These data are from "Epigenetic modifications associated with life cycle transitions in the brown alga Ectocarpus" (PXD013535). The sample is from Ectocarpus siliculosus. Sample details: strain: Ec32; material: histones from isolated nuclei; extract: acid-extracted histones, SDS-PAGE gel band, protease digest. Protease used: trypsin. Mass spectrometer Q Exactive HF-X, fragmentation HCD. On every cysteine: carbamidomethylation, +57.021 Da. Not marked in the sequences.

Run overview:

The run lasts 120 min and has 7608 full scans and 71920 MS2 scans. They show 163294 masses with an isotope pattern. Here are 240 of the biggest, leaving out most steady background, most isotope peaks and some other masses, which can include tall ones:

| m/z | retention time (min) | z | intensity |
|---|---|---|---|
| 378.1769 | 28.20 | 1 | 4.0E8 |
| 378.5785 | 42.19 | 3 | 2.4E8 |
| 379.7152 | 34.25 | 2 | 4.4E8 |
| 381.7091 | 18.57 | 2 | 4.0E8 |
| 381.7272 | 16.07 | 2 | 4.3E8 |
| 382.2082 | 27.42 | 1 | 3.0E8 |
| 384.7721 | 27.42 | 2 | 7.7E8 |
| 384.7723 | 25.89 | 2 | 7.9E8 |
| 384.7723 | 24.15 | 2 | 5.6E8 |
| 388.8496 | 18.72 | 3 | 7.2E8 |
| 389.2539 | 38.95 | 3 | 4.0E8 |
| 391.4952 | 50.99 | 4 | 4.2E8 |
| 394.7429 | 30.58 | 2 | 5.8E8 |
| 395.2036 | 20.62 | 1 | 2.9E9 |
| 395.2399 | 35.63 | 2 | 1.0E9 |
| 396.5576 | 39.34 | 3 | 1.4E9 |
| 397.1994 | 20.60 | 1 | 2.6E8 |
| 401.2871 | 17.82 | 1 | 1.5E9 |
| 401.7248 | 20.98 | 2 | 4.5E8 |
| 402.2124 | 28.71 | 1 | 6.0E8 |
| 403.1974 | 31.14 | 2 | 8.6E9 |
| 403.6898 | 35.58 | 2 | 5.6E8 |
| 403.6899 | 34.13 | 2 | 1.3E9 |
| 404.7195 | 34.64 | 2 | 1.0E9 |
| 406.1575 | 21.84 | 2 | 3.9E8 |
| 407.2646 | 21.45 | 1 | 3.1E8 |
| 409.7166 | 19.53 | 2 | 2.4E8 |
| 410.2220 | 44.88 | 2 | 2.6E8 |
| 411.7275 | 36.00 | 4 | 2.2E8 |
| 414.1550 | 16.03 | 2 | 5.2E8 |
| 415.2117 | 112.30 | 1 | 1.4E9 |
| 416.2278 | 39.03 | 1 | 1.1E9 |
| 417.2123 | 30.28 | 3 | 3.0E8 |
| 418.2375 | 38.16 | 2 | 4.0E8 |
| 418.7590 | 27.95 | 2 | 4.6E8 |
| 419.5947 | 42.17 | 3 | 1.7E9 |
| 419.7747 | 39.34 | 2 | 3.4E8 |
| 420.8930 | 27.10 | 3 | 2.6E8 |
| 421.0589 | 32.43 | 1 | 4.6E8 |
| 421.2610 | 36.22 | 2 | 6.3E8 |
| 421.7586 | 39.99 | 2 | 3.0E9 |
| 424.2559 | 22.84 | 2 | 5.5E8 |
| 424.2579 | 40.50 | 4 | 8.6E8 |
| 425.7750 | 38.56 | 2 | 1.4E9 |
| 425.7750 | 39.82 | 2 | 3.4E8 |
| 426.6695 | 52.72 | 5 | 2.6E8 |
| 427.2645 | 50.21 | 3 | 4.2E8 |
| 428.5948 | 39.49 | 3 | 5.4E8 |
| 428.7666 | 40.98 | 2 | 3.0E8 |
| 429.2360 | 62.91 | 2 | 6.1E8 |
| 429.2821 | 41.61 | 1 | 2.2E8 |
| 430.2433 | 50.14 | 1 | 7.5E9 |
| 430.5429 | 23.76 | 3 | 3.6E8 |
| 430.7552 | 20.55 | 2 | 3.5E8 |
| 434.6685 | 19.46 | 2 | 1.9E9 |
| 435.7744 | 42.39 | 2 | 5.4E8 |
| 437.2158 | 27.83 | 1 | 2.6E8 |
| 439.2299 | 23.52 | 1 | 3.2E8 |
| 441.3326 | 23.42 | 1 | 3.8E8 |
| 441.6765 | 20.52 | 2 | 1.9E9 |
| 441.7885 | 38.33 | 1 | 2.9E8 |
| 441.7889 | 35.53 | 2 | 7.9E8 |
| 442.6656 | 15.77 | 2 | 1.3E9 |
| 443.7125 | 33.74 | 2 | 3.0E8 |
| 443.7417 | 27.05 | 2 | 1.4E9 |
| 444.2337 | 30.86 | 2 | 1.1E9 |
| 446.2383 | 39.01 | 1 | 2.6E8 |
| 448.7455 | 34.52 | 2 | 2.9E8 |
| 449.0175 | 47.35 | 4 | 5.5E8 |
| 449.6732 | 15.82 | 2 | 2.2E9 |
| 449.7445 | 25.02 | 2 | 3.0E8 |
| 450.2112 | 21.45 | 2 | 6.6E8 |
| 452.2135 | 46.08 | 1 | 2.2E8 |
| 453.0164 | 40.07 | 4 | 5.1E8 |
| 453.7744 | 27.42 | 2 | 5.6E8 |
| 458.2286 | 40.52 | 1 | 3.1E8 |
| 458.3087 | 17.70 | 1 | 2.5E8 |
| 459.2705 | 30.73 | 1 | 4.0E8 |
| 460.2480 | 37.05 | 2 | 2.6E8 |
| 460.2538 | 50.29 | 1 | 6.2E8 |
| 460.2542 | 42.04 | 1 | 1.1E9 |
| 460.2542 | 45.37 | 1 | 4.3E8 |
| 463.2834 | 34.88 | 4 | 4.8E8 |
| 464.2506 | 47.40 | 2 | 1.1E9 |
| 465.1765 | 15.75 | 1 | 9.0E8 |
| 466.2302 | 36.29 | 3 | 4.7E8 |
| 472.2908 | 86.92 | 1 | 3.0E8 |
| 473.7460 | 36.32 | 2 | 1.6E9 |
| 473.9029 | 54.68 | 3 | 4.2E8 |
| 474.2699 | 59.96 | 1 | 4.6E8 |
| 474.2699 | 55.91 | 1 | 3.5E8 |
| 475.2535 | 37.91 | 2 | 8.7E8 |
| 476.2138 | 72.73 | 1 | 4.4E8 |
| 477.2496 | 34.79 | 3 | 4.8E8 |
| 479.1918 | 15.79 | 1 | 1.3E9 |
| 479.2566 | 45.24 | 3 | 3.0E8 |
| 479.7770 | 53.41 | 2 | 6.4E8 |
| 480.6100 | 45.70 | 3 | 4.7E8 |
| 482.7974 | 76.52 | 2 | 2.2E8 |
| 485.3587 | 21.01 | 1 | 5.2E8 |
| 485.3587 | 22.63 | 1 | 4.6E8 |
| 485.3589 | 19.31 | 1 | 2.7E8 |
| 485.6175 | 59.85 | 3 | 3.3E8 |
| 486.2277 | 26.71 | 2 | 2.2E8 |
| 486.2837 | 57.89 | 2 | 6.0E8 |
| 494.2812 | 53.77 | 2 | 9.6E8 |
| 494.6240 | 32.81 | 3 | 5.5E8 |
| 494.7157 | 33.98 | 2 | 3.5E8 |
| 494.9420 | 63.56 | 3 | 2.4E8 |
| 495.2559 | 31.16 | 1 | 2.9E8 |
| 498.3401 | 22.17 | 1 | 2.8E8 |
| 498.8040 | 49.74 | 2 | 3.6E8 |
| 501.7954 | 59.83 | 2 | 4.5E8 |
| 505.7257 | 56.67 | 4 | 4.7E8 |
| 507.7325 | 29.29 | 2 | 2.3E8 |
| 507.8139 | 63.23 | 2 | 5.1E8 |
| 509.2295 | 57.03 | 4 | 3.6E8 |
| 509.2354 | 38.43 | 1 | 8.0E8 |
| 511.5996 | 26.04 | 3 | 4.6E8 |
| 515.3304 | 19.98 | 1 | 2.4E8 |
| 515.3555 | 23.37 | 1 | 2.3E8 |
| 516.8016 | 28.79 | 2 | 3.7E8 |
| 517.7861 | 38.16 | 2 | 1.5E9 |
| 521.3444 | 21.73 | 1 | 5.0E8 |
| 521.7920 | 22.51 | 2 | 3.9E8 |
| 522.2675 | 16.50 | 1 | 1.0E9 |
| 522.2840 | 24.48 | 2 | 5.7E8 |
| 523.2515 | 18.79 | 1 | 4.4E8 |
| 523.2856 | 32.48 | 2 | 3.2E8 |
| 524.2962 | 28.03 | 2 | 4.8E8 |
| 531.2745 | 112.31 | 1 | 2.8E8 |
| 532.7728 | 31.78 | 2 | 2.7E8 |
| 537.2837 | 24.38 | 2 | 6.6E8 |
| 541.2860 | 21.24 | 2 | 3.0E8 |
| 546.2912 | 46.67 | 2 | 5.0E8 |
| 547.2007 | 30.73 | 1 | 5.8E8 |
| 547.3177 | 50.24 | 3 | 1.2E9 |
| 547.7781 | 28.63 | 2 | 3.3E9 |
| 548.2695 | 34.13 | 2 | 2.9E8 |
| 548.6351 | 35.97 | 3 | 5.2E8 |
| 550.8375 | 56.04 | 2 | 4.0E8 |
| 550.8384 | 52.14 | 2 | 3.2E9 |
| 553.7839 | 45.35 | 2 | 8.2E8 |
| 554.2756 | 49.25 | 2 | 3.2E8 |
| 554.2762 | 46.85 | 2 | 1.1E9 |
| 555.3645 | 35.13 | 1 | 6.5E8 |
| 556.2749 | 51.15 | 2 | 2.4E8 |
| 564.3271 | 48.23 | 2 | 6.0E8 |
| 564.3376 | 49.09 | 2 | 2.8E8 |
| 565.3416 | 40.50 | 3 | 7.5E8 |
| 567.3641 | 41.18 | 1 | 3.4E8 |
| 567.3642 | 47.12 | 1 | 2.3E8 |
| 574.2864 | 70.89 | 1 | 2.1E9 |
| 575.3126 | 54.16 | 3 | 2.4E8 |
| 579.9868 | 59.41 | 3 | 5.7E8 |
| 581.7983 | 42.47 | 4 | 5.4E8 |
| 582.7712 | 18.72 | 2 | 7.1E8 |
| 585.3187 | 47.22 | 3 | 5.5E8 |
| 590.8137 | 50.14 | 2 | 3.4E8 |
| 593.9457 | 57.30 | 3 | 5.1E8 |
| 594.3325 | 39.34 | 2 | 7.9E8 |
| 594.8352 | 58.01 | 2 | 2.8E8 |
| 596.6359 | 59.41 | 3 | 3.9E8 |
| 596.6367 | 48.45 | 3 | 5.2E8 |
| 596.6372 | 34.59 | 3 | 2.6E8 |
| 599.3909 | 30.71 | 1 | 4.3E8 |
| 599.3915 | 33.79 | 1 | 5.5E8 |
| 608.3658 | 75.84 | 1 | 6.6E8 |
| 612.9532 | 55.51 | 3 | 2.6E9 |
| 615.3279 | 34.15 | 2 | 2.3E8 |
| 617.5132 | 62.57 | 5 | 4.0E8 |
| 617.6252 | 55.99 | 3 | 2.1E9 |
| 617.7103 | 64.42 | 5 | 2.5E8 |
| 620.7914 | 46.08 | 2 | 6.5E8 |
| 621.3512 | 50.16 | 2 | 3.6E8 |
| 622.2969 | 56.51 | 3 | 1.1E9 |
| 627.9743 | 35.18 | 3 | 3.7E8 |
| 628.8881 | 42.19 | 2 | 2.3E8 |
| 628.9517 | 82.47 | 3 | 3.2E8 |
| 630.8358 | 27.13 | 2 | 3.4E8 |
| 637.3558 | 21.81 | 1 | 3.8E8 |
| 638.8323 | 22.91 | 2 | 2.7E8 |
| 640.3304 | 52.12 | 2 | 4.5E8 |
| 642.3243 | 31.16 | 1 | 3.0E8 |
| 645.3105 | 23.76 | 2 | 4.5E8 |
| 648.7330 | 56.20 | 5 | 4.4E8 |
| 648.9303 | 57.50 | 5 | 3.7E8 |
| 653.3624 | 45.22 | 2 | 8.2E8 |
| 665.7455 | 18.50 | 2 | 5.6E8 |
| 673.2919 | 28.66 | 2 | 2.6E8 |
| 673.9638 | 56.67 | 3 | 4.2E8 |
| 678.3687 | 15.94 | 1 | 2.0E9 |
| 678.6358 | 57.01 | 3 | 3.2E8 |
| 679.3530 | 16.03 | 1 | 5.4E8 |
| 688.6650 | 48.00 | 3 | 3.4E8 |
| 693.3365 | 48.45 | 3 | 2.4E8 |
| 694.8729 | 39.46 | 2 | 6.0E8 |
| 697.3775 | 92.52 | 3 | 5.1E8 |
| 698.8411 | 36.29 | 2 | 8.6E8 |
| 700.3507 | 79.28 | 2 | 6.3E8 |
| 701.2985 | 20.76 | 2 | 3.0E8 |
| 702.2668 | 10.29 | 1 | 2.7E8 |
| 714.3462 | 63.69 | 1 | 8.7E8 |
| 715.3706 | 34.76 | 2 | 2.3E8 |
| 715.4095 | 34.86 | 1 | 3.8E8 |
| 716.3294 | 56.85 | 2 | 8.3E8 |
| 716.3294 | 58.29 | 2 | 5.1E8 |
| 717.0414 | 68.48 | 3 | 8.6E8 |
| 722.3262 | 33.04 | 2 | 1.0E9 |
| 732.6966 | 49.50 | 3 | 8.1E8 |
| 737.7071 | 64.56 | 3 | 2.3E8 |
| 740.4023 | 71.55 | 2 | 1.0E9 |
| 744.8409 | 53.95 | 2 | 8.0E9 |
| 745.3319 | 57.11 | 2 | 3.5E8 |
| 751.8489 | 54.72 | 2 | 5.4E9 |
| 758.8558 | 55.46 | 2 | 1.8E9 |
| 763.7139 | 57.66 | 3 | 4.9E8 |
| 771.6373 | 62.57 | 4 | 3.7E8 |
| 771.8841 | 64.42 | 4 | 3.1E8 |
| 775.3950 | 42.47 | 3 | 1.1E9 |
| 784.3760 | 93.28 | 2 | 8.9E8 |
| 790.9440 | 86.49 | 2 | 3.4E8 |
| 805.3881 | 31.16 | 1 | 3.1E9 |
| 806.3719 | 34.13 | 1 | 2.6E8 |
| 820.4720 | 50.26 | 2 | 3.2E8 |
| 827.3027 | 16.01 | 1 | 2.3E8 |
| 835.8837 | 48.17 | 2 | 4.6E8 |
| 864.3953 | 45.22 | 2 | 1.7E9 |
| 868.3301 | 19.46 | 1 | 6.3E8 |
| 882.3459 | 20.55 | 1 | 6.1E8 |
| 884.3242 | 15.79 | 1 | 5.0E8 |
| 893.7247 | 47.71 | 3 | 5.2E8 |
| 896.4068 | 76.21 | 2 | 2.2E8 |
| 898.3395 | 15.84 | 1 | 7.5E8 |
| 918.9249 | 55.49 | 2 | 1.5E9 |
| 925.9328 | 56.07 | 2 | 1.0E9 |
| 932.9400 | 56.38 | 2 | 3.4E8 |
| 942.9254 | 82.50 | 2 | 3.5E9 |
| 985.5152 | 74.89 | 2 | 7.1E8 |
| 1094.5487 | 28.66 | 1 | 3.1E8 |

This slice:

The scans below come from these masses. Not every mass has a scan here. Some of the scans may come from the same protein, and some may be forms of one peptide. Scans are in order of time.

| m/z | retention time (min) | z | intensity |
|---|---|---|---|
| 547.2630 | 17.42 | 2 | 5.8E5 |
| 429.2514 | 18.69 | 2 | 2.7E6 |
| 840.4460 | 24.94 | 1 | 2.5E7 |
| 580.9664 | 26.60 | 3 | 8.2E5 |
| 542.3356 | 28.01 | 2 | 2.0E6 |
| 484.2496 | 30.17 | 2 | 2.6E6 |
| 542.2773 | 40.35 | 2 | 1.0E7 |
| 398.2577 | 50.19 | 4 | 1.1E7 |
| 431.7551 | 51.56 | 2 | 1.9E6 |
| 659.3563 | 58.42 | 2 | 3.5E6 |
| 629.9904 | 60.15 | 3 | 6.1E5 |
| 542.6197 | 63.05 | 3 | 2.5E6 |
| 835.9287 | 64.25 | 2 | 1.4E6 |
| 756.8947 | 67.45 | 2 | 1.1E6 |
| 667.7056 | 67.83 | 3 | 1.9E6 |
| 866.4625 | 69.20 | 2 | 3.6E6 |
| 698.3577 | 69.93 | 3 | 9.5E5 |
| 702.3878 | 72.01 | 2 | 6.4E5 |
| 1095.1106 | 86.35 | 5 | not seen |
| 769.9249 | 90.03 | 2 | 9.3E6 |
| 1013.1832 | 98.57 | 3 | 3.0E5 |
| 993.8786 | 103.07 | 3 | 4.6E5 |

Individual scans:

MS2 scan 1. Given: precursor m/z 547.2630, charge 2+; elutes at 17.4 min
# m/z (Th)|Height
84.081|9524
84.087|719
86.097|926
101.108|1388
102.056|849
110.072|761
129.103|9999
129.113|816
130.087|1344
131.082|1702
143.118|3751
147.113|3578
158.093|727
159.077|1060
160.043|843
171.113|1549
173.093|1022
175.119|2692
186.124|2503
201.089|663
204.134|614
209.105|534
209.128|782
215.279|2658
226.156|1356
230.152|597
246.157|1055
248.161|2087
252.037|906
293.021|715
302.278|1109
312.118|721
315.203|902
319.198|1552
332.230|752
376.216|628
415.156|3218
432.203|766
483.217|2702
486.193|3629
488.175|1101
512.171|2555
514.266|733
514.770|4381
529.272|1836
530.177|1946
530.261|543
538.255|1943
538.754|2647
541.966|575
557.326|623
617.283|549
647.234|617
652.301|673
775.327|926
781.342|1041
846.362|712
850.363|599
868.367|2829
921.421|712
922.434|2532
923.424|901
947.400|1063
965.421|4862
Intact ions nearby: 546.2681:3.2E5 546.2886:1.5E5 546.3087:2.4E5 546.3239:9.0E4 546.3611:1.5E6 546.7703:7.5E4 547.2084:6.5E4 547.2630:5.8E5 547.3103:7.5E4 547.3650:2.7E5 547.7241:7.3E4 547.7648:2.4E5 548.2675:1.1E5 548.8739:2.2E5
Rank 1: KPSEMSDATK (confident, 99%)
Ions assigned: 147.113 -> y1 +K, 248.161 -> y2 +T, 319.198 -> y3 +A, 652.301 -> y6 +MSD, 781.342 -> y7 +E, 868.367 -> y8 +S, 965.421 -> y9 +P, 483.217 -> y9^2, 226.156 -> b2 +KP, 775.327 -> b7, 846.362 -> b8 +A, 947.400 -> b9 +T, 129.103 -> y1-H2O, 130.087 -> y1-NH3, 230.152 -> y2-H2O, 850.363 -> y8-H2O, 209.128 -> b2-NH3, 101.108 -> a1, 538.255 -> precursor-H2O^2, 538.754 -> precursor-NH3^2, 647.234 -> PSEMSD internal, 84.081 -> immonium K-NH3, 102.056 -> immonium E

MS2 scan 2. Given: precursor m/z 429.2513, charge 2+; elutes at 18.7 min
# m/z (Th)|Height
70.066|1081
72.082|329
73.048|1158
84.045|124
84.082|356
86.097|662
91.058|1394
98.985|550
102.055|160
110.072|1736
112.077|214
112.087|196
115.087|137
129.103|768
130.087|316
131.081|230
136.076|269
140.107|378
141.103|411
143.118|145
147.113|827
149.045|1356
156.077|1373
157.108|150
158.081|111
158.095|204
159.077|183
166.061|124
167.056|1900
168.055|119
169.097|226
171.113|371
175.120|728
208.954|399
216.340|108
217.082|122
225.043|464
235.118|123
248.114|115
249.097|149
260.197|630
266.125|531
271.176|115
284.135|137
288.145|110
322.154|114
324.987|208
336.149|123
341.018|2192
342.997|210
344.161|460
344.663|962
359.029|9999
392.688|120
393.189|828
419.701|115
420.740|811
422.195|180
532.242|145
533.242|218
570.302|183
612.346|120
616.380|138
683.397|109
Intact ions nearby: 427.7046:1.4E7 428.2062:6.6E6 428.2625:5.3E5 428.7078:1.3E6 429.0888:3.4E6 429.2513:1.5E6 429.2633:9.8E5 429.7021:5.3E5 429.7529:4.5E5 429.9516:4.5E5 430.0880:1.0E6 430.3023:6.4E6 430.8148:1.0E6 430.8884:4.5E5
Rank 1: unidentified

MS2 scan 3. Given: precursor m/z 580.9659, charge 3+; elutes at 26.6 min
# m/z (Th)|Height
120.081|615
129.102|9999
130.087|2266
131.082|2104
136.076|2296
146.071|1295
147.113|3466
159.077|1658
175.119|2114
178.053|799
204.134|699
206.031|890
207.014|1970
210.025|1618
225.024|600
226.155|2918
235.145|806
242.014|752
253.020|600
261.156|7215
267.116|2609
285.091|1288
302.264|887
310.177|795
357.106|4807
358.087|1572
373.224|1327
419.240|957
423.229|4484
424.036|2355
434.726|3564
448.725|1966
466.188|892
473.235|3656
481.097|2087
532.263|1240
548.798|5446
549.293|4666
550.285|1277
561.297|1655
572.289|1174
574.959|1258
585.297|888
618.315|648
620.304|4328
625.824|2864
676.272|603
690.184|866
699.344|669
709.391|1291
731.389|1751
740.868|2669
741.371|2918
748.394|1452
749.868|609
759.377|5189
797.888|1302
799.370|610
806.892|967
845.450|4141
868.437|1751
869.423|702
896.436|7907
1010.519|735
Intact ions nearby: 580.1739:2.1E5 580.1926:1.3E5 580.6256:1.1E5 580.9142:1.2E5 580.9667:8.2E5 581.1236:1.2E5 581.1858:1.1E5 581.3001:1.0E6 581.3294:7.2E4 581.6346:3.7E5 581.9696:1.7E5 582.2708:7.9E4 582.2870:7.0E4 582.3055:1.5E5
Rank 1: VYRPNEHPKFPDGGK (confident, 99%)
Ions assigned: 147.113 -> y1 +K, 204.134 -> y2 +G, 261.156 -> y3 +G, 131.082 -> y3^2, 473.235 -> y5 +PD, 620.304 -> y6 +F, 748.394 -> y7 +K, 845.450 -> y8 +P, 423.229 -> y8^2, 419.240 -> b3 +VYR, 759.377 -> b6 +PNE, 896.436 -> b7 +H, 448.725 -> b7^2, 561.297 -> b9^2 +PK, 740.868 -> b12^2 +FPD, 797.888 -> b14^2 +GG, 129.102 -> y1-H2O, 130.087 -> y1-NH3, 741.371 -> b6-H2O, 625.824 -> b10-H2O^2, 235.145 -> a2, 868.437 -> a7, 574.959 -> precursor-H2O^3, 226.155 -> PK internal, 373.224 -> PKF internal, 120.081 -> immonium F, 136.076 -> immonium Y

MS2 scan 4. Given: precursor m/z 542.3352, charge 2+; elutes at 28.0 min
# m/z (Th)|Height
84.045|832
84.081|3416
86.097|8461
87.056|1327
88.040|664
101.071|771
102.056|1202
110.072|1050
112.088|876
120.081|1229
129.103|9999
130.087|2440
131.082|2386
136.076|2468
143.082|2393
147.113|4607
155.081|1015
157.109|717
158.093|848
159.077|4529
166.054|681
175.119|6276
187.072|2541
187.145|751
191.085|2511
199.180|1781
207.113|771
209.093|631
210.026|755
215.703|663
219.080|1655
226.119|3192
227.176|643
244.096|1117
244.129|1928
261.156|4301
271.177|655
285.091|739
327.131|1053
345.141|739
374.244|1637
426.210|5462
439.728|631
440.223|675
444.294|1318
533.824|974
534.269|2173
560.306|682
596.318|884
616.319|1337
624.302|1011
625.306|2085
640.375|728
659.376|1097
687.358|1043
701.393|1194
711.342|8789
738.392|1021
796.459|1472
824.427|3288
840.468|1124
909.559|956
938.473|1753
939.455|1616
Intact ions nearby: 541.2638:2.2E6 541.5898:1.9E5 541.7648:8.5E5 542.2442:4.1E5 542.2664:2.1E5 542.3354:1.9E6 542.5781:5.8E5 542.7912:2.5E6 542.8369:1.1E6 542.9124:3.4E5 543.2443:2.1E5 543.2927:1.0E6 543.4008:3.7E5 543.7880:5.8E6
Rank 1: ILRQEGVIR (confident, 98%)
Ions assigned: 175.119 -> y1 +R, 444.294 -> y4 +GVI, 701.393 -> y6 +QE, 227.176 -> b2 +IL, 640.375 -> b5 +RQE, 796.459 -> b7 +GV, 909.559 -> b8 +I, 157.109 -> y1-H2O, 158.093 -> y1-NH3, 271.177 -> y2-NH3, 840.468 -> y7-NH3, 199.180 -> a2, 533.824 -> precursor-NH3^2, 84.045 -> immonium E-H2O, 86.097 -> immonium L/I, 101.071 -> immonium Q, 102.056 -> immonium E, 112.088 -> immonium R-NH3

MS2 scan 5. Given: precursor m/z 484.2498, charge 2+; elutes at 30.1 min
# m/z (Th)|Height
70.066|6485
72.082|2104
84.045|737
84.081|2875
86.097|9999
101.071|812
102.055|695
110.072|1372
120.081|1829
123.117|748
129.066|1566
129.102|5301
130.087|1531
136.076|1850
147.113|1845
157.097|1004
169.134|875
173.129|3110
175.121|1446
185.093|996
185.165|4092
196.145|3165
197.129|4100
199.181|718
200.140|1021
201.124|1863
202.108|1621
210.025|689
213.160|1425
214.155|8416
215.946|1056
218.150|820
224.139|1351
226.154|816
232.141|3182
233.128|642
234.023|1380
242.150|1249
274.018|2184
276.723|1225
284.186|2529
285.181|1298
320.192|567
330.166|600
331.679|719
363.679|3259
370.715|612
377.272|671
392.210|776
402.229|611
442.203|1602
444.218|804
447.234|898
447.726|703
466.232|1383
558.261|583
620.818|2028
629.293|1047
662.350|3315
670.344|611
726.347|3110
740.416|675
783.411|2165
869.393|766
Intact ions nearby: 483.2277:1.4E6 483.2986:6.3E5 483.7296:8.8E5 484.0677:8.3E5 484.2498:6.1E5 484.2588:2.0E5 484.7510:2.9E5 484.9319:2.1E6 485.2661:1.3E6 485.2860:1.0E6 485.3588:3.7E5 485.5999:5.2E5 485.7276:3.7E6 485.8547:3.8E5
Rank 1: QIPYTM(ox)AK (probable, 85%)
Ions assigned: 147.113 -> y1 +K, 218.150 -> y2 +A, 466.232 -> y4 +TM(ox), 629.293 -> y5 +Y, 726.347 -> y6 +P, 363.679 -> y6^2, 242.150 -> b2 +QI, 129.102 -> y1-H2O, 130.087 -> y1-NH3, 200.140 -> y2-H2O, 201.124 -> y2-NH3, 662.350 -> y6-CH4SO, 331.679 -> y6-CH4SO^2, 224.139 -> b2-H2O, 101.071 -> a1, 214.155 -> a2, 70.066 -> immonium P, 84.045 -> immonium Q-NH3, 84.081 -> immonium K-NH3, 86.097 -> immonium L/I, 136.076 -> immonium Y

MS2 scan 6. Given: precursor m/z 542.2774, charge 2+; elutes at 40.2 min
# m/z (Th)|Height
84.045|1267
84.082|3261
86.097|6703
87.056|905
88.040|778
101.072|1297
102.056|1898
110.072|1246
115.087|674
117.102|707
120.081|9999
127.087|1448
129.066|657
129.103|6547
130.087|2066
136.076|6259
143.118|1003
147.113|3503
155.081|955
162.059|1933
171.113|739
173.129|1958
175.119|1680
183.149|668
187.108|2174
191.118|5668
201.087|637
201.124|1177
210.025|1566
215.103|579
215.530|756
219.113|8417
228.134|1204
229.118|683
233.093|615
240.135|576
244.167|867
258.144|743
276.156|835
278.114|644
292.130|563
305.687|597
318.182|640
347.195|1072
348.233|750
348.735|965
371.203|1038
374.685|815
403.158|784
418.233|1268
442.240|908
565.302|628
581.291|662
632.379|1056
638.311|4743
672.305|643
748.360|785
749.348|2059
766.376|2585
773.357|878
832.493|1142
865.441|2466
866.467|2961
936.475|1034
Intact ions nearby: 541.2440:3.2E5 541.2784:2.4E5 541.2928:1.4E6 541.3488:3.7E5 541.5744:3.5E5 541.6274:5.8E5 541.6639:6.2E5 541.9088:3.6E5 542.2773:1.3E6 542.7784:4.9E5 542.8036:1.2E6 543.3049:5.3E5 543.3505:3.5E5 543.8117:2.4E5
Rank 1: FAVQGYAAEK (confident, 99%)
Ions assigned: 147.113 -> y1 +K, 276.156 -> y2 +E, 347.195 -> y3 +A, 418.233 -> y4 +A, 581.291 -> y5 +Y, 638.311 -> y6 +G, 766.376 -> y7 +Q, 865.441 -> y8 +V, 936.475 -> y9 +A, 219.113 -> b2 +FA, 318.182 -> b3 +V, 129.103 -> y1-H2O, 130.087 -> y1-NH3, 258.144 -> y2-H2O, 748.360 -> y7-H2O, 749.348 -> y7-NH3, 374.685 -> y7-H2O^2, 191.118 -> a2, 143.118 -> AV-CO internal, 171.113 -> AV internal, 201.087 -> AE internal, 228.134 -> VQ internal, 292.130 -> GYA internal, 84.045 -> immonium E-H2O, 84.082 -> immonium K-NH3, 101.072 -> immonium Q, 102.056 -> immonium E, 120.081 -> immonium F, 136.076 -> immonium Y

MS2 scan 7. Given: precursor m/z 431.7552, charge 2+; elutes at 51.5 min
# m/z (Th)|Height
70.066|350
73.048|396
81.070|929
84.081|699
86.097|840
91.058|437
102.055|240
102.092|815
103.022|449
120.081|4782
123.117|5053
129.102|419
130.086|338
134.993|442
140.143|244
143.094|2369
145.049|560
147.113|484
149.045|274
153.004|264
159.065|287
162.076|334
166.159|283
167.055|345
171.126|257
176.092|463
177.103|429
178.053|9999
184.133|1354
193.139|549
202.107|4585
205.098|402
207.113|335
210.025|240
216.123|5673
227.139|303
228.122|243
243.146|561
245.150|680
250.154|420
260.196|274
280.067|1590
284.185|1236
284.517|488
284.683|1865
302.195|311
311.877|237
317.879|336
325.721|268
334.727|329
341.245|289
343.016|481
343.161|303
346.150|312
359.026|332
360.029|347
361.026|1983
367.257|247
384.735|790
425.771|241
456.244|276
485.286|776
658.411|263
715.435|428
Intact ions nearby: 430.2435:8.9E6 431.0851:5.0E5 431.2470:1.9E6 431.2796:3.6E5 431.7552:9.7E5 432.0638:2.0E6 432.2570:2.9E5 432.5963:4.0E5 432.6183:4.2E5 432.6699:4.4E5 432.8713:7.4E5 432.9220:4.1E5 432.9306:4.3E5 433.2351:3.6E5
Rank 1: FGGVEIIK (probable, 90%)
Ions assigned: 147.113 -> y1 +K, 260.196 -> y2 +I, 658.411 -> y6, 715.435 -> y7 +G, 205.098 -> b2 +FG, 129.102 -> y1-H2O, 130.086 -> y1-NH3, 177.103 -> a2, 84.081 -> immonium K-NH3, 86.097 -> immonium L/I, 102.055 -> immonium E, 120.081 -> immonium F

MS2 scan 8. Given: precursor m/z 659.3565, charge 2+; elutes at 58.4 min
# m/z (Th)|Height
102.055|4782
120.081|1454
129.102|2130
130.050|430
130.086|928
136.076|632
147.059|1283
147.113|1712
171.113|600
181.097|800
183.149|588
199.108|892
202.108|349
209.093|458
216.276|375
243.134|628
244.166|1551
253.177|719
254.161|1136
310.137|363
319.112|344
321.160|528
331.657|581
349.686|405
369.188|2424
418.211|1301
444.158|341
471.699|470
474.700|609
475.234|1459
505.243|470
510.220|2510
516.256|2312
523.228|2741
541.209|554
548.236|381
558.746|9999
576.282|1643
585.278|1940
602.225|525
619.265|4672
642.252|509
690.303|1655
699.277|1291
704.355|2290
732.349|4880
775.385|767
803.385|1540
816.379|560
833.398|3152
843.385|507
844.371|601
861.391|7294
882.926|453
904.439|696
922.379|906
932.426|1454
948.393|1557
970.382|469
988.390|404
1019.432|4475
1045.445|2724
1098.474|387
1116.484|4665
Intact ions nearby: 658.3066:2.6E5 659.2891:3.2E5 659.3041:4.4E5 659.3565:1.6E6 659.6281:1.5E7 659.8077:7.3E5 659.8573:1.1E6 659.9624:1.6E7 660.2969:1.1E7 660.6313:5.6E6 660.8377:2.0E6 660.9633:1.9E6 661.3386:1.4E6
Rank 1: PTYADGLVSAVPK (possible, 45%)
Ions assigned: 147.113 -> y1 +K, 244.166 -> y2 +P, 199.108 -> b2 +PT, 548.236 -> b5 +YAD, 904.439 -> b9, 129.102 -> y1-H2O, 130.086 -> y1-NH3, 181.097 -> b2-H2O, 171.113 -> a2, 136.076 -> immonium Y

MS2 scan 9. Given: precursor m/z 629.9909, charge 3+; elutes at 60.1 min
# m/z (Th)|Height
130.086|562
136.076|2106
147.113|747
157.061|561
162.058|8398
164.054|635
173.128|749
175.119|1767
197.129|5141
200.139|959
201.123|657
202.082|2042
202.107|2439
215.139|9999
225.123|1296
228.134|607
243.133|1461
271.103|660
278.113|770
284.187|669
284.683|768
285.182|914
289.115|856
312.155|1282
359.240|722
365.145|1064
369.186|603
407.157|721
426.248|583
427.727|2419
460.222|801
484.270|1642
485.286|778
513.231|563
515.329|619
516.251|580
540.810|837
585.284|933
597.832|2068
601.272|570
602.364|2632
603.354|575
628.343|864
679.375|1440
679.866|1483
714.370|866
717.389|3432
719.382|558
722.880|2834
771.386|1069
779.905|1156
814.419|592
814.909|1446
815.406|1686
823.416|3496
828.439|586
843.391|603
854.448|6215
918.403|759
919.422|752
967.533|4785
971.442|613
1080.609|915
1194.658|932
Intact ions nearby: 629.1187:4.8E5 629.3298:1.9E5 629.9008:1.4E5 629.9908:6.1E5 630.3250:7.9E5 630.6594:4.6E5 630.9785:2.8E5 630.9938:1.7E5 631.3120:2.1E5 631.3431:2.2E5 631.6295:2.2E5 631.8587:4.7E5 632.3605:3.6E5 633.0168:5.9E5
Rank 1: EISNSYNILHDSGVALR (confident, 99%)
Ions assigned: 175.119 -> y1 +R, 359.240 -> y3 +AL, 515.329 -> y5 +GV, 602.364 -> y6 +S, 717.389 -> y7 +D, 854.448 -> y8 +H, 427.727 -> y8^2, 967.533 -> y9 +L, 484.270 -> y9^2, 1080.609 -> y10 +I, 540.810 -> y10^2, 1194.658 -> y11 +N, 597.832 -> y11^2, 722.880 -> y13^2 +SY, 779.905 -> y14^2 +N, 823.416 -> y15^2 +S, 243.133 -> b2 +EI, 714.370 -> y13-NH3^2, 771.386 -> y14-NH3^2, 814.419 -> y15-H2O^2, 814.909 -> y15-NH3^2, 225.123 -> b2-H2O, 312.155 -> b3-H2O, 513.231 -> b5-H2O, 215.139 -> a2, 173.128 -> IS-CO internal, 200.139 -> NI-CO internal, 201.123 -> IS internal, 202.082 -> SN internal, 228.134 -> NI internal, 271.103 -> SNS-H2O internal, 278.113 -> YN internal, 289.115 -> SNS internal, 365.145 -> NSY internal, 136.076 -> immonium Y, 815.406 -> y15-NH3^2 13C

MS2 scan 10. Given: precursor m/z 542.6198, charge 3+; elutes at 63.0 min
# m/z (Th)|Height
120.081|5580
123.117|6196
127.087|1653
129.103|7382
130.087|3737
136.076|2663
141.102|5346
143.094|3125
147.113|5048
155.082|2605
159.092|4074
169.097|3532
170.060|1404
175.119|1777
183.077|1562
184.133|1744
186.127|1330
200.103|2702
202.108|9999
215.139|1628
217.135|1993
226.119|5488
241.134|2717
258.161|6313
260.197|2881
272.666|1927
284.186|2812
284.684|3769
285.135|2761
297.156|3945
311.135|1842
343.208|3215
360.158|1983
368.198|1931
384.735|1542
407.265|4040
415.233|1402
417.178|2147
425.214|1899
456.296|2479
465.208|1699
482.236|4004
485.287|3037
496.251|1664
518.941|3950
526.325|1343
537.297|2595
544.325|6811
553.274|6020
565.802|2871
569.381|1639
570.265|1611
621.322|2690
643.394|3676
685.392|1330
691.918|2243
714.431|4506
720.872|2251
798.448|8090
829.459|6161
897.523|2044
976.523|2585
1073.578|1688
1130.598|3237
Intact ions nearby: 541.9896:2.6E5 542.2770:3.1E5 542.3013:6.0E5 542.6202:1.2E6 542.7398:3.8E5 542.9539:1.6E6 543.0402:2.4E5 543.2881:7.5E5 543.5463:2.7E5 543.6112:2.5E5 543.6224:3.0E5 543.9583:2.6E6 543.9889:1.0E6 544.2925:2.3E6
Rank 1: APQAQGPFDAVHFLK (confident, 98%)
Ions assigned: 147.113 -> y1 +K, 260.197 -> y2 +L, 407.265 -> y3 +F, 544.325 -> y4 +H, 272.666 -> y4^2, 643.394 -> y5 +V, 714.431 -> y6 +A, 829.459 -> y7 +D, 415.233 -> y7^2, 976.523 -> y8 +F, 1073.578 -> y9 +P, 537.297 -> y9^2, 1130.598 -> y10 +G, 565.802 -> y10^2, 518.941 -> y14^3, 169.097 -> b2 +AP, 297.156 -> b3 +Q, 368.198 -> b4 +A, 496.251 -> b5 +Q, 553.274 -> b6 +G, 129.103 -> y1-H2O, 130.087 -> y1-NH3, 621.322 -> y11-NH3^2, 720.872 -> y13-NH3^2, 141.102 -> a2, 127.087 -> GP-CO internal, 155.082 -> GP internal, 200.103 -> QA internal, 226.119 -> PQ internal, 285.135 -> HF internal, 360.158 -> PFD internal, 417.178 -> GPFD internal, 425.214 -> PQAQ internal, 482.236 -> PQAQG internal, 120.081 -> immonium F

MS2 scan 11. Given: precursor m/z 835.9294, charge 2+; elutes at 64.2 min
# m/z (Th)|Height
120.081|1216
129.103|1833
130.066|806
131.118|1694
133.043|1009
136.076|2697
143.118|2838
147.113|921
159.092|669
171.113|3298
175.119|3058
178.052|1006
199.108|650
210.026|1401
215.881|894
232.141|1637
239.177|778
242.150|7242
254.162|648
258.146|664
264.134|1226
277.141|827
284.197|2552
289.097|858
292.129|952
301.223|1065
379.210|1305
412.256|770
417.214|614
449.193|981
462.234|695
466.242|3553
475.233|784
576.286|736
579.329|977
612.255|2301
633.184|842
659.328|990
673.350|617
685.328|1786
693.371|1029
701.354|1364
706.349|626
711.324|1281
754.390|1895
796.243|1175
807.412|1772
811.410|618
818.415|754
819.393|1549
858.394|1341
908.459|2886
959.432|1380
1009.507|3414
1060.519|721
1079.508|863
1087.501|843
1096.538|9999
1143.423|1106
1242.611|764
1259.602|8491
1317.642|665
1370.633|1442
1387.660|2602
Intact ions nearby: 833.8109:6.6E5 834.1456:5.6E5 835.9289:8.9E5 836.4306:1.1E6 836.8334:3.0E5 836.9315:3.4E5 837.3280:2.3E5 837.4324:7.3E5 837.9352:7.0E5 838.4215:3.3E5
Rank 1: GIIQYSTTNNLSFGR (confident, 99%)
Ions assigned: 175.119 -> y1 +R, 232.141 -> y2 +G, 379.210 -> y3 +F, 466.242 -> y4 +S, 579.329 -> y5 +L, 693.371 -> y6 +N, 807.412 -> y7 +N, 908.459 -> y8 +T, 1009.507 -> y9 +T, 1096.538 -> y10 +S, 1259.602 -> y11 +Y, 1387.660 -> y12 +Q, 171.113 -> b2 +GI, 284.197 -> b3 +I, 412.256 -> b4 +Q, 1079.508 -> y10-NH3, 1370.633 -> y12-NH3, 685.328 -> y12-H2O^2, 143.118 -> a2, 242.150 -> IQ internal, 264.134 -> QY-CO internal, 292.129 -> QY internal, 462.234 -> NLSF internal, 120.081 -> immonium F, 136.076 -> immonium Y

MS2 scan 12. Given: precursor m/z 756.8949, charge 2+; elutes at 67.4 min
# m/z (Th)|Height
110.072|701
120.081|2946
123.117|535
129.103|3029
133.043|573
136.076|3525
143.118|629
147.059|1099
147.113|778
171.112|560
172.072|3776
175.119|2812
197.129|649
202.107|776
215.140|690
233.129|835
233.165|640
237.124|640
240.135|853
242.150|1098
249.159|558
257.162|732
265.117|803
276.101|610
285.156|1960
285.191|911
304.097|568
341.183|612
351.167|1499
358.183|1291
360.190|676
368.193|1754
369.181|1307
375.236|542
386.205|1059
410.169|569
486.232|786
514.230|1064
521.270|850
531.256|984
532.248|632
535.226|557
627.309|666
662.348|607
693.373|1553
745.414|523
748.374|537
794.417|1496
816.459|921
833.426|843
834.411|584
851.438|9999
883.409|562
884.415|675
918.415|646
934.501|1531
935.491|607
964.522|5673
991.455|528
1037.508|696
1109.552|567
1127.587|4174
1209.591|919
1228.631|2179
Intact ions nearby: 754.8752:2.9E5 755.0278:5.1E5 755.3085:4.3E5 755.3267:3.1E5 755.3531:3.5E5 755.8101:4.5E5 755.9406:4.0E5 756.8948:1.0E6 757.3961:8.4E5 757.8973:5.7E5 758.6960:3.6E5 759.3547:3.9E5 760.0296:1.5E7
Rank 1: GNLTYLGTGNFSIR (confident, 99%)
Ions assigned: 175.119 -> y1 +R, 375.236 -> y3 +SI, 693.373 -> y6 +GNF, 794.417 -> y7 +T, 851.438 -> y8 +G, 964.522 -> y9 +L, 1127.587 -> y10 +Y, 1228.631 -> y11 +T, 172.072 -> b2 +GN, 285.156 -> b3 +L, 386.205 -> b4 +T, 662.348 -> b6 +YL, 833.426 -> y8-H2O, 834.411 -> y8-NH3, 368.193 -> b4-H2O, 369.181 -> b4-NH3, 531.256 -> b5-H2O, 257.162 -> a3, 143.118 -> LG-CO internal, 171.112 -> LG internal, 197.129 -> LT-H2O internal, 215.140 -> LT internal, 237.124 -> TY-CO internal, 265.117 -> TY internal, 120.081 -> immonium F, 136.076 -> immonium Y

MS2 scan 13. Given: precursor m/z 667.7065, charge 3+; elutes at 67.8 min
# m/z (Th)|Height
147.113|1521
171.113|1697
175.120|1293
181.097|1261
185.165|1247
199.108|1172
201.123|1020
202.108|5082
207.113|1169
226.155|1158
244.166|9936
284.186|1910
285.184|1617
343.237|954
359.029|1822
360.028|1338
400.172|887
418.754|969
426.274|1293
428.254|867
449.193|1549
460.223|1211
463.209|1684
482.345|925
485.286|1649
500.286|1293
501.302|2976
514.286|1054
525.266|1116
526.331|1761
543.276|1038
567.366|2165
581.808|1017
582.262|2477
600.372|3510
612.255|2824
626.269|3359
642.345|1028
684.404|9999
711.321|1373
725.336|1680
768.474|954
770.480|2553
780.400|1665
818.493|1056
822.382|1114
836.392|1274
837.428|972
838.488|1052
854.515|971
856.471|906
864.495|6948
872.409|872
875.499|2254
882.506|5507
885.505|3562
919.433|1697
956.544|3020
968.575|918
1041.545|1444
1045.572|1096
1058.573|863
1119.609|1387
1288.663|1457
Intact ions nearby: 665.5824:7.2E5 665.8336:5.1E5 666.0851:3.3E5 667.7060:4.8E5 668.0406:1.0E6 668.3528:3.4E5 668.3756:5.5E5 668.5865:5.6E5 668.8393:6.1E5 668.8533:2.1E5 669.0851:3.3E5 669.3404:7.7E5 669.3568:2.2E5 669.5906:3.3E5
Rank 1: IRLVSDPTYADGLVSAVPK (confident, 99%)
Ions assigned: 147.113 -> y1 +K, 244.166 -> y2 +P, 343.237 -> y3 +V, 501.302 -> y5 +SA, 600.372 -> y6 +V, 770.480 -> y8 +GL, 885.505 -> y9 +D, 956.544 -> y10 +A, 1119.609 -> y11 +Y, 482.345 -> b4, 684.404 -> b6 +SD, 882.506 -> b8 +PT, 1045.572 -> b9 +Y, 1288.663 -> b12 +ADG, 226.155 -> y2-H2O, 864.495 -> b8-H2O, 514.286 -> b9-H2O^2, 854.515 -> a8, 171.113 -> GL internal, 181.097 -> PT-H2O internal, 199.108 -> PT internal

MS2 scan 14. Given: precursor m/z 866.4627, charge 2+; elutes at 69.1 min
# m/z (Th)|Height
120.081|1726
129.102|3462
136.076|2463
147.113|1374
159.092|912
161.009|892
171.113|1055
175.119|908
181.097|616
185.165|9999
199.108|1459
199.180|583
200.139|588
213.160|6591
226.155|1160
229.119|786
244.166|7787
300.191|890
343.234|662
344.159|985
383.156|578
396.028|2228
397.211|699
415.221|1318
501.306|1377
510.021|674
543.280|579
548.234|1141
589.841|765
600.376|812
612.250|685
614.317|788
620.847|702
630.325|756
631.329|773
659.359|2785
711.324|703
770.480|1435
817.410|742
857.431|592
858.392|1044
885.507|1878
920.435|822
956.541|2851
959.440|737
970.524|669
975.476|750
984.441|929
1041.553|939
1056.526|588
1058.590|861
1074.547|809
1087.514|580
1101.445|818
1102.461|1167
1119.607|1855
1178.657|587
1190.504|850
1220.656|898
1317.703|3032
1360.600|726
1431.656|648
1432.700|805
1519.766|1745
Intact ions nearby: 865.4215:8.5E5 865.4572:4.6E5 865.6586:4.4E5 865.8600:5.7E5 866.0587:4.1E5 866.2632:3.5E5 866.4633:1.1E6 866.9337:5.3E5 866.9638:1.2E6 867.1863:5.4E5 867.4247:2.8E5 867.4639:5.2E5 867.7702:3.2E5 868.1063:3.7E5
Relative to scan 13, the neutral mass is about 269.19 Da lighter. Recurring here: that scan's y2, y3, y5, y6, y8, y9, y10 and y11. Moved by the same mass: scan 13's b4 to 213.160 (b2 here), b6 to 415.221 (b4 here).
Rank 1: LVSDPTYADGLVSAVPK (confident, 99%)
Ions assigned: 147.113 -> y1 +K, 244.166 -> y2 +P, 343.234 -> y3 +V, 501.306 -> y5 +SA, 600.376 -> y6 +V, 770.480 -> y8 +GL, 885.507 -> y9 +D, 956.541 -> y10 +A, 1119.607 -> y11 +Y, 1220.656 -> y12 +T, 1317.703 -> y13 +P, 659.359 -> y13^2, 1519.766 -> y15 +SD, 213.160 -> b2 +LV, 300.191 -> b3 +S, 415.221 -> b4 +D, 129.102 -> y1-H2O, 226.155 -> y2-H2O, 397.211 -> b4-H2O, 185.165 -> a2, 171.113 -> GL internal, 181.097 -> PT-H2O internal, 199.108 -> PT internal, 548.234 -> PTYAD internal, 136.076 -> immonium Y

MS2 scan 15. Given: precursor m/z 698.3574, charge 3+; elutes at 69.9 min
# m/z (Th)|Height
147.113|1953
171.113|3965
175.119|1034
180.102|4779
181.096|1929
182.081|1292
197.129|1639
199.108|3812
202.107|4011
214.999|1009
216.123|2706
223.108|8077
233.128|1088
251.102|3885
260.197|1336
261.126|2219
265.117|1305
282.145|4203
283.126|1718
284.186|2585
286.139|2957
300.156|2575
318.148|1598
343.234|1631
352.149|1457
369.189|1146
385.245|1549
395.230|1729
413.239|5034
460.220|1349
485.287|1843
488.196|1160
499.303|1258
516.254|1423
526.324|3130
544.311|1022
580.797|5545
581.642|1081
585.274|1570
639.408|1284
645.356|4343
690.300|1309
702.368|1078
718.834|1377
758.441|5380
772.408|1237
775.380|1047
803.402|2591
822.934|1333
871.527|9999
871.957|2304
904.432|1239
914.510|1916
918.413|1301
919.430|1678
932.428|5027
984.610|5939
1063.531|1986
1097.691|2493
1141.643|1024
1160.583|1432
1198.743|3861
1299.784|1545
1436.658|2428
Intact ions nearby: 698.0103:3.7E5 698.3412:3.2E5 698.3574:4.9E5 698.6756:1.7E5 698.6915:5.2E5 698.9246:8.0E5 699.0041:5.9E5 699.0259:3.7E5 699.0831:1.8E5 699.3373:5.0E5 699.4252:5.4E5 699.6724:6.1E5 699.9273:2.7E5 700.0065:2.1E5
Rank 1: SYTPTSSDINLGHVDFVIK (probable, 90%)
Ions assigned: 147.113 -> y1 +K, 260.197 -> y2 +I, 914.510 -> y8, 1141.643 -> y10 +NL, 772.408 -> y14^2, 822.934 -> y15^2 +T, 251.102 -> b2 +SY, 352.149 -> b3 +T, 223.108 -> a2

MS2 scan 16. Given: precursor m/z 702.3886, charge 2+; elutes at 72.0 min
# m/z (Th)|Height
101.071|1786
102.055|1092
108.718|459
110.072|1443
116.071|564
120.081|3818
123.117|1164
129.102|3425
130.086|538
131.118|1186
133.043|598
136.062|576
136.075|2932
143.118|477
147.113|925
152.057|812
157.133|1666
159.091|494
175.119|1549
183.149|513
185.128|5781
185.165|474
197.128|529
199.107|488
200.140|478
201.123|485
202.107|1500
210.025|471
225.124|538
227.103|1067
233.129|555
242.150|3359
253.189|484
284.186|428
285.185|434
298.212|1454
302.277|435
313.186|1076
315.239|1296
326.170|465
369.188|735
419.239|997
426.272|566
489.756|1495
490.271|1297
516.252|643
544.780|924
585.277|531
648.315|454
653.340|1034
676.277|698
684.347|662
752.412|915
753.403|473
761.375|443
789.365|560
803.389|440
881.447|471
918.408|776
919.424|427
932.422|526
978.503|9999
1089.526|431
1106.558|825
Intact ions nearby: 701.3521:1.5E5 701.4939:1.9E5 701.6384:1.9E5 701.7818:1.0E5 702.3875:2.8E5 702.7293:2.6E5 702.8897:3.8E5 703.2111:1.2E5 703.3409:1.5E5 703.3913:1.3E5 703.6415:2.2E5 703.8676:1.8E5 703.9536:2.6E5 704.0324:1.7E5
Rank 1: IALQPEVYAPFR (confident, 99%)
Ions assigned: 175.119 -> y1 +R, 419.239 -> y3 +PF, 490.271 -> y4 +A, 653.340 -> y5 +Y, 752.412 -> y6 +V, 881.447 -> y7 +E, 978.503 -> y8 +P, 489.756 -> y8^2, 1106.558 -> y9 +Q, 185.128 -> b2 +IA, 298.212 -> b3 +L, 426.272 -> b4 +Q, 1089.526 -> y9-NH3, 544.780 -> y9-H2O^2, 157.133 -> a2, 199.107 -> PE-CO internal, 227.103 -> PE internal, 242.150 -> LQ internal, 313.186 -> ALQ internal, 326.170 -> PEV internal, 101.071 -> immonium Q, 102.055 -> immonium E, 120.081 -> immonium F, 136.075 -> immonium Y

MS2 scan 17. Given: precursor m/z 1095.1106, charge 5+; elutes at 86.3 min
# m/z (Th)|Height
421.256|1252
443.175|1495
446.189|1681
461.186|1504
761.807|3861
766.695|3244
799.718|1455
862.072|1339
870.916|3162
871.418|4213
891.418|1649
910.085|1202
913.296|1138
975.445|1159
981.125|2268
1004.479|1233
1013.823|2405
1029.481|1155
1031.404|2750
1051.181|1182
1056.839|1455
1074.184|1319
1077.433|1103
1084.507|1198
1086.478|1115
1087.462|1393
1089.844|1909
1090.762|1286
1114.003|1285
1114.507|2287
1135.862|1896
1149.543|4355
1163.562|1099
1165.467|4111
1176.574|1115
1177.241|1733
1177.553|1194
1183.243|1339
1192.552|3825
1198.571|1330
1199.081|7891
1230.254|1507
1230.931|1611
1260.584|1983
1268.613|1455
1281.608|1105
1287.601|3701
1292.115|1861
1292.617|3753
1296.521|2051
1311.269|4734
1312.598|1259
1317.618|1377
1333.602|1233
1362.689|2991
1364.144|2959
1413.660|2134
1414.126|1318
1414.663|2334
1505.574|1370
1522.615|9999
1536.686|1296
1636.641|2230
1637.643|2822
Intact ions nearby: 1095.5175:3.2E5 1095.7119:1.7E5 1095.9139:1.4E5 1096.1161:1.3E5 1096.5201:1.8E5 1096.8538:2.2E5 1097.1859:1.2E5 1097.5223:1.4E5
Rank 1: no reliable match

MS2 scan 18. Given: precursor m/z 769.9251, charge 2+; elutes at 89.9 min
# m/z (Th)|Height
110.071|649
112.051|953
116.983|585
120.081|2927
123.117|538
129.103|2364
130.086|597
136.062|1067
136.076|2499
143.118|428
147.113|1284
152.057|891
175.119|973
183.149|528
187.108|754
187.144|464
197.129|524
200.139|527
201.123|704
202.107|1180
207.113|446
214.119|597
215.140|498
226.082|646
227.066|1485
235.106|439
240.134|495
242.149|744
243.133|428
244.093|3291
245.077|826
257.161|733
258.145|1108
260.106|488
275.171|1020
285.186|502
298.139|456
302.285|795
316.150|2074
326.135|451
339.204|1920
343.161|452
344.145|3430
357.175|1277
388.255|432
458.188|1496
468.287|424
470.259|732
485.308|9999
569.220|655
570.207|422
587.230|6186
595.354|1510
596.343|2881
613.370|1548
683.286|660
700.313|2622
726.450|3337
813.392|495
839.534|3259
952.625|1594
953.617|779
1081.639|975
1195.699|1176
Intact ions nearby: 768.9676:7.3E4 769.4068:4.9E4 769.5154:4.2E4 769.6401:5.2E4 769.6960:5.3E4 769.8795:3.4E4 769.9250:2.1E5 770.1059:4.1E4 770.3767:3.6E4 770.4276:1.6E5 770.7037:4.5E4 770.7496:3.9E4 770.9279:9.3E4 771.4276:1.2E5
Rank 1: (ac)-SDVNELLIQPLQK (confident, 99%)
Ions assigned: 147.113 -> y1 +K, 275.171 -> y2 +Q, 388.255 -> y3 +L, 485.308 -> y4 +P, 613.370 -> y5 +Q, 726.450 -> y6 +I, 839.534 -> y7 +L, 952.625 -> y8 +L, 1195.699 -> y10 +NE, 245.077 -> b2 +(ac)-SD, 344.145 -> b3 +V, 458.188 -> b4 +N, 587.230 -> b5 +E, 700.313 -> b6 +L, 813.392 -> b7 +L, 129.103 -> y1-H2O, 130.086 -> y1-NH3, 257.161 -> y2-H2O, 258.145 -> y2-NH3, 468.287 -> y4-NH3, 596.343 -> y5-NH3, 227.066 -> b2-H2O, 326.135 -> b3-H2O, 569.220 -> b5-H2O, 570.207 -> b5-NH3, 683.286 -> b6-NH3, 316.150 -> a3, 214.119 -> VN internal, 215.140 -> EL-CO internal, 226.082 -> NE-H2O internal, 242.149 -> IQ internal, 243.133 -> EL internal, 244.093 -> NE internal, 339.204 -> IQP internal, 343.161 -> VNE internal, 357.175 -> NEL internal, 470.259 -> NELL internal

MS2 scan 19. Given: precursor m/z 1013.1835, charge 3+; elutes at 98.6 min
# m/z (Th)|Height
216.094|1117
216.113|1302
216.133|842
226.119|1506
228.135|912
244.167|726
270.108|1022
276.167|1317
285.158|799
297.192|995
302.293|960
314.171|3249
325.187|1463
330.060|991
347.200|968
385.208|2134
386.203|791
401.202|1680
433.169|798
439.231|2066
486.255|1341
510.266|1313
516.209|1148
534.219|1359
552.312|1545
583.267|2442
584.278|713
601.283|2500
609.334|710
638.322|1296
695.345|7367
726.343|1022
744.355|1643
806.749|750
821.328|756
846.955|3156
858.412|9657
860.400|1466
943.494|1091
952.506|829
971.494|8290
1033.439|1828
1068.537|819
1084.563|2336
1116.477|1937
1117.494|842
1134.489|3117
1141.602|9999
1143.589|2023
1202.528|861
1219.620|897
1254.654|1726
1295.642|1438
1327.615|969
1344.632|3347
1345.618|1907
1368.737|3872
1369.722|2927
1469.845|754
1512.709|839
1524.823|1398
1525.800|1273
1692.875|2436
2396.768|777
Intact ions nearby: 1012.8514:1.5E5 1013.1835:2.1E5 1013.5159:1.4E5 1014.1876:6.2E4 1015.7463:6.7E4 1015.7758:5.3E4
Rank 1: none found

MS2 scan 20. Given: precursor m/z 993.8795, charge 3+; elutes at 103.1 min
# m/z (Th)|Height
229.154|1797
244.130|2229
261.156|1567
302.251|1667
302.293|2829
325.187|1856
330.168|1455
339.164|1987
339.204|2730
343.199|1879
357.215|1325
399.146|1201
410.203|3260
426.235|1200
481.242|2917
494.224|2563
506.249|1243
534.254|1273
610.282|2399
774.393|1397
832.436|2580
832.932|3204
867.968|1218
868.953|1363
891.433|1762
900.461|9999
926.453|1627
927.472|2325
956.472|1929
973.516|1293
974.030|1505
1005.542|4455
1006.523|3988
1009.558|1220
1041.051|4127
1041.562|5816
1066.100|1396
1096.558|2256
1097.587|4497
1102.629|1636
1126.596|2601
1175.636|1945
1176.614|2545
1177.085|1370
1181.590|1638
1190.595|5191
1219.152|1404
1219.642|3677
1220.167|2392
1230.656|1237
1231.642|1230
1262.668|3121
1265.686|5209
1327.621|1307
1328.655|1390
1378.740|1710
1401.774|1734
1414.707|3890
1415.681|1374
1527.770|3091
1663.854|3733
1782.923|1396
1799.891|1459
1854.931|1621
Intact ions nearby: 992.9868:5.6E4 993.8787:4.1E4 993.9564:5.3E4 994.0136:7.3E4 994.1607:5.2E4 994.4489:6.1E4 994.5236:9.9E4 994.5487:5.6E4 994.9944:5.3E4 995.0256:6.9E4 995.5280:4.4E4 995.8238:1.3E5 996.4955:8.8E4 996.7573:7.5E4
Rank 1: VGVSLSSGVIAGVAAAIISHPADSLLSM(ox)VNK (probable, 90%)
Ions assigned: 261.156 -> y2 +NK, 1190.595 -> y11, 1414.707 -> y13 +SH, 1527.770 -> y14 +I, 1782.923 -> y17 +AAI, 927.472 -> y18^2 +A, 1005.542 -> y20^2 +GV, 1041.051 -> y21^2 +A, 1097.587 -> y22^2 +I, 1175.636 -> y24^2 +GV, 1219.152 -> y25^2 +S, 1262.668 -> y26^2 +S, 343.199 -> b4, 244.130 -> y2-NH3, 1126.596 -> y11-CH4SO, 325.187 -> b4-H2O, 1009.558 -> b12-H2O, 1041.562 -> y21^2 13C

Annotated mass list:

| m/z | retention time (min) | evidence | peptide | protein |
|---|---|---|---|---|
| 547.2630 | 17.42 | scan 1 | KPSEMSDATK | Mitochondrial carrier family (D7FKA9) |
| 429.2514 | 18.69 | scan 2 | no label | - |
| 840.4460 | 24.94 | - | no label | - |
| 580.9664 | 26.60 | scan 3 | VYRPNEHPKFPDGGK | NADH-cytochrome b5 reductase (D7FNE6) |
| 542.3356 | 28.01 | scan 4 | ILRQEGVIR | Mitochondrial carrier family (D7FKA9) |
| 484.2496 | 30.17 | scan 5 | QIPYTM(ox)AK | Mitochondrial carrier family (D7FKA9) |
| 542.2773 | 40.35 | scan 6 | FAVQGYAAEK | Mitochondrial carrier family (D7FKA9) |
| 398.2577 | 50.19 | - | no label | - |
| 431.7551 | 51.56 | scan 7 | FGGVEIIK | Mitochondrial carrier family (D7FKA9) |
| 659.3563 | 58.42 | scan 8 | PTYADGLVSAVPK (only a guess) | Mitochondrial carrier family (D7FKA9), if the peptide is right |
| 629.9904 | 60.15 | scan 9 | EISNSYNILHDSGVALR | ycf42 |
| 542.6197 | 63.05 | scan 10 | APQAQGPFDAVHFLK | Mitochondrial carrier family (D7FKA9) |
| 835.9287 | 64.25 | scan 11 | GIIQYSTTNNLSFGR | ycf42 |
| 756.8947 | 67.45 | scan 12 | GNLTYLGTGNFSIR | NADH-cytochrome b5 reductase (D7FNE6) |
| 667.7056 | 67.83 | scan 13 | IRLVSDPTYADGLVSAVPK | Mitochondrial carrier family (D7FKA9) |
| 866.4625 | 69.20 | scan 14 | LVSDPTYADGLVSAVPK | Mitochondrial carrier family (D7FKA9) |
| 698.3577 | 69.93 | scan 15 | SYTPTSSDINLGHVDFVIK | NADH-cytochrome b5 reductase (D7FNE6) |
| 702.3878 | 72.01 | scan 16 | IALQPEVYAPFR | NADH-cytochrome b5 reductase (D7FNE6) |
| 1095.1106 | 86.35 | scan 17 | no label | - |
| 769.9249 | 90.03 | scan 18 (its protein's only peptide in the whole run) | (ac)-SDVNELLIQPLQK | Uncharacterized protein (D8LRT4) (rests on one peptide) |
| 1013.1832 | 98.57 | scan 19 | no label | - |
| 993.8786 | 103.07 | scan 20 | VGVSLSSGVIAGVAAAIISHPADSLLSM(ox)VNK | Mitochondrial carrier family (D7FKA9) |

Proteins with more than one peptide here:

- Scans 1, 4, 5, 6, 7, 10, 13, 14 and 20: 9 peptides of Mitochondrial carrier family (Esi_0143_0002, D7FKA9). These scans cover residues 2-16, 88-95, 138-165, 178-195 and 203-243 of its 253 residues. Scan 8 may belong here too.
- Scans 3, 12, 15 and 16: 4 peptides of NADH-cytochrome b5 reductase (Esi_0179_0058, D7FNE6). These scans cover residues 31-42, 90-123 and 144-157 of its 293 residues.
- Scans 9 and 11: 2 peptides of Putative peroxiredoxin ycf42 (ycf42, D1J761). These scans cover residues 111-127 and 136-150 of its 186 residues.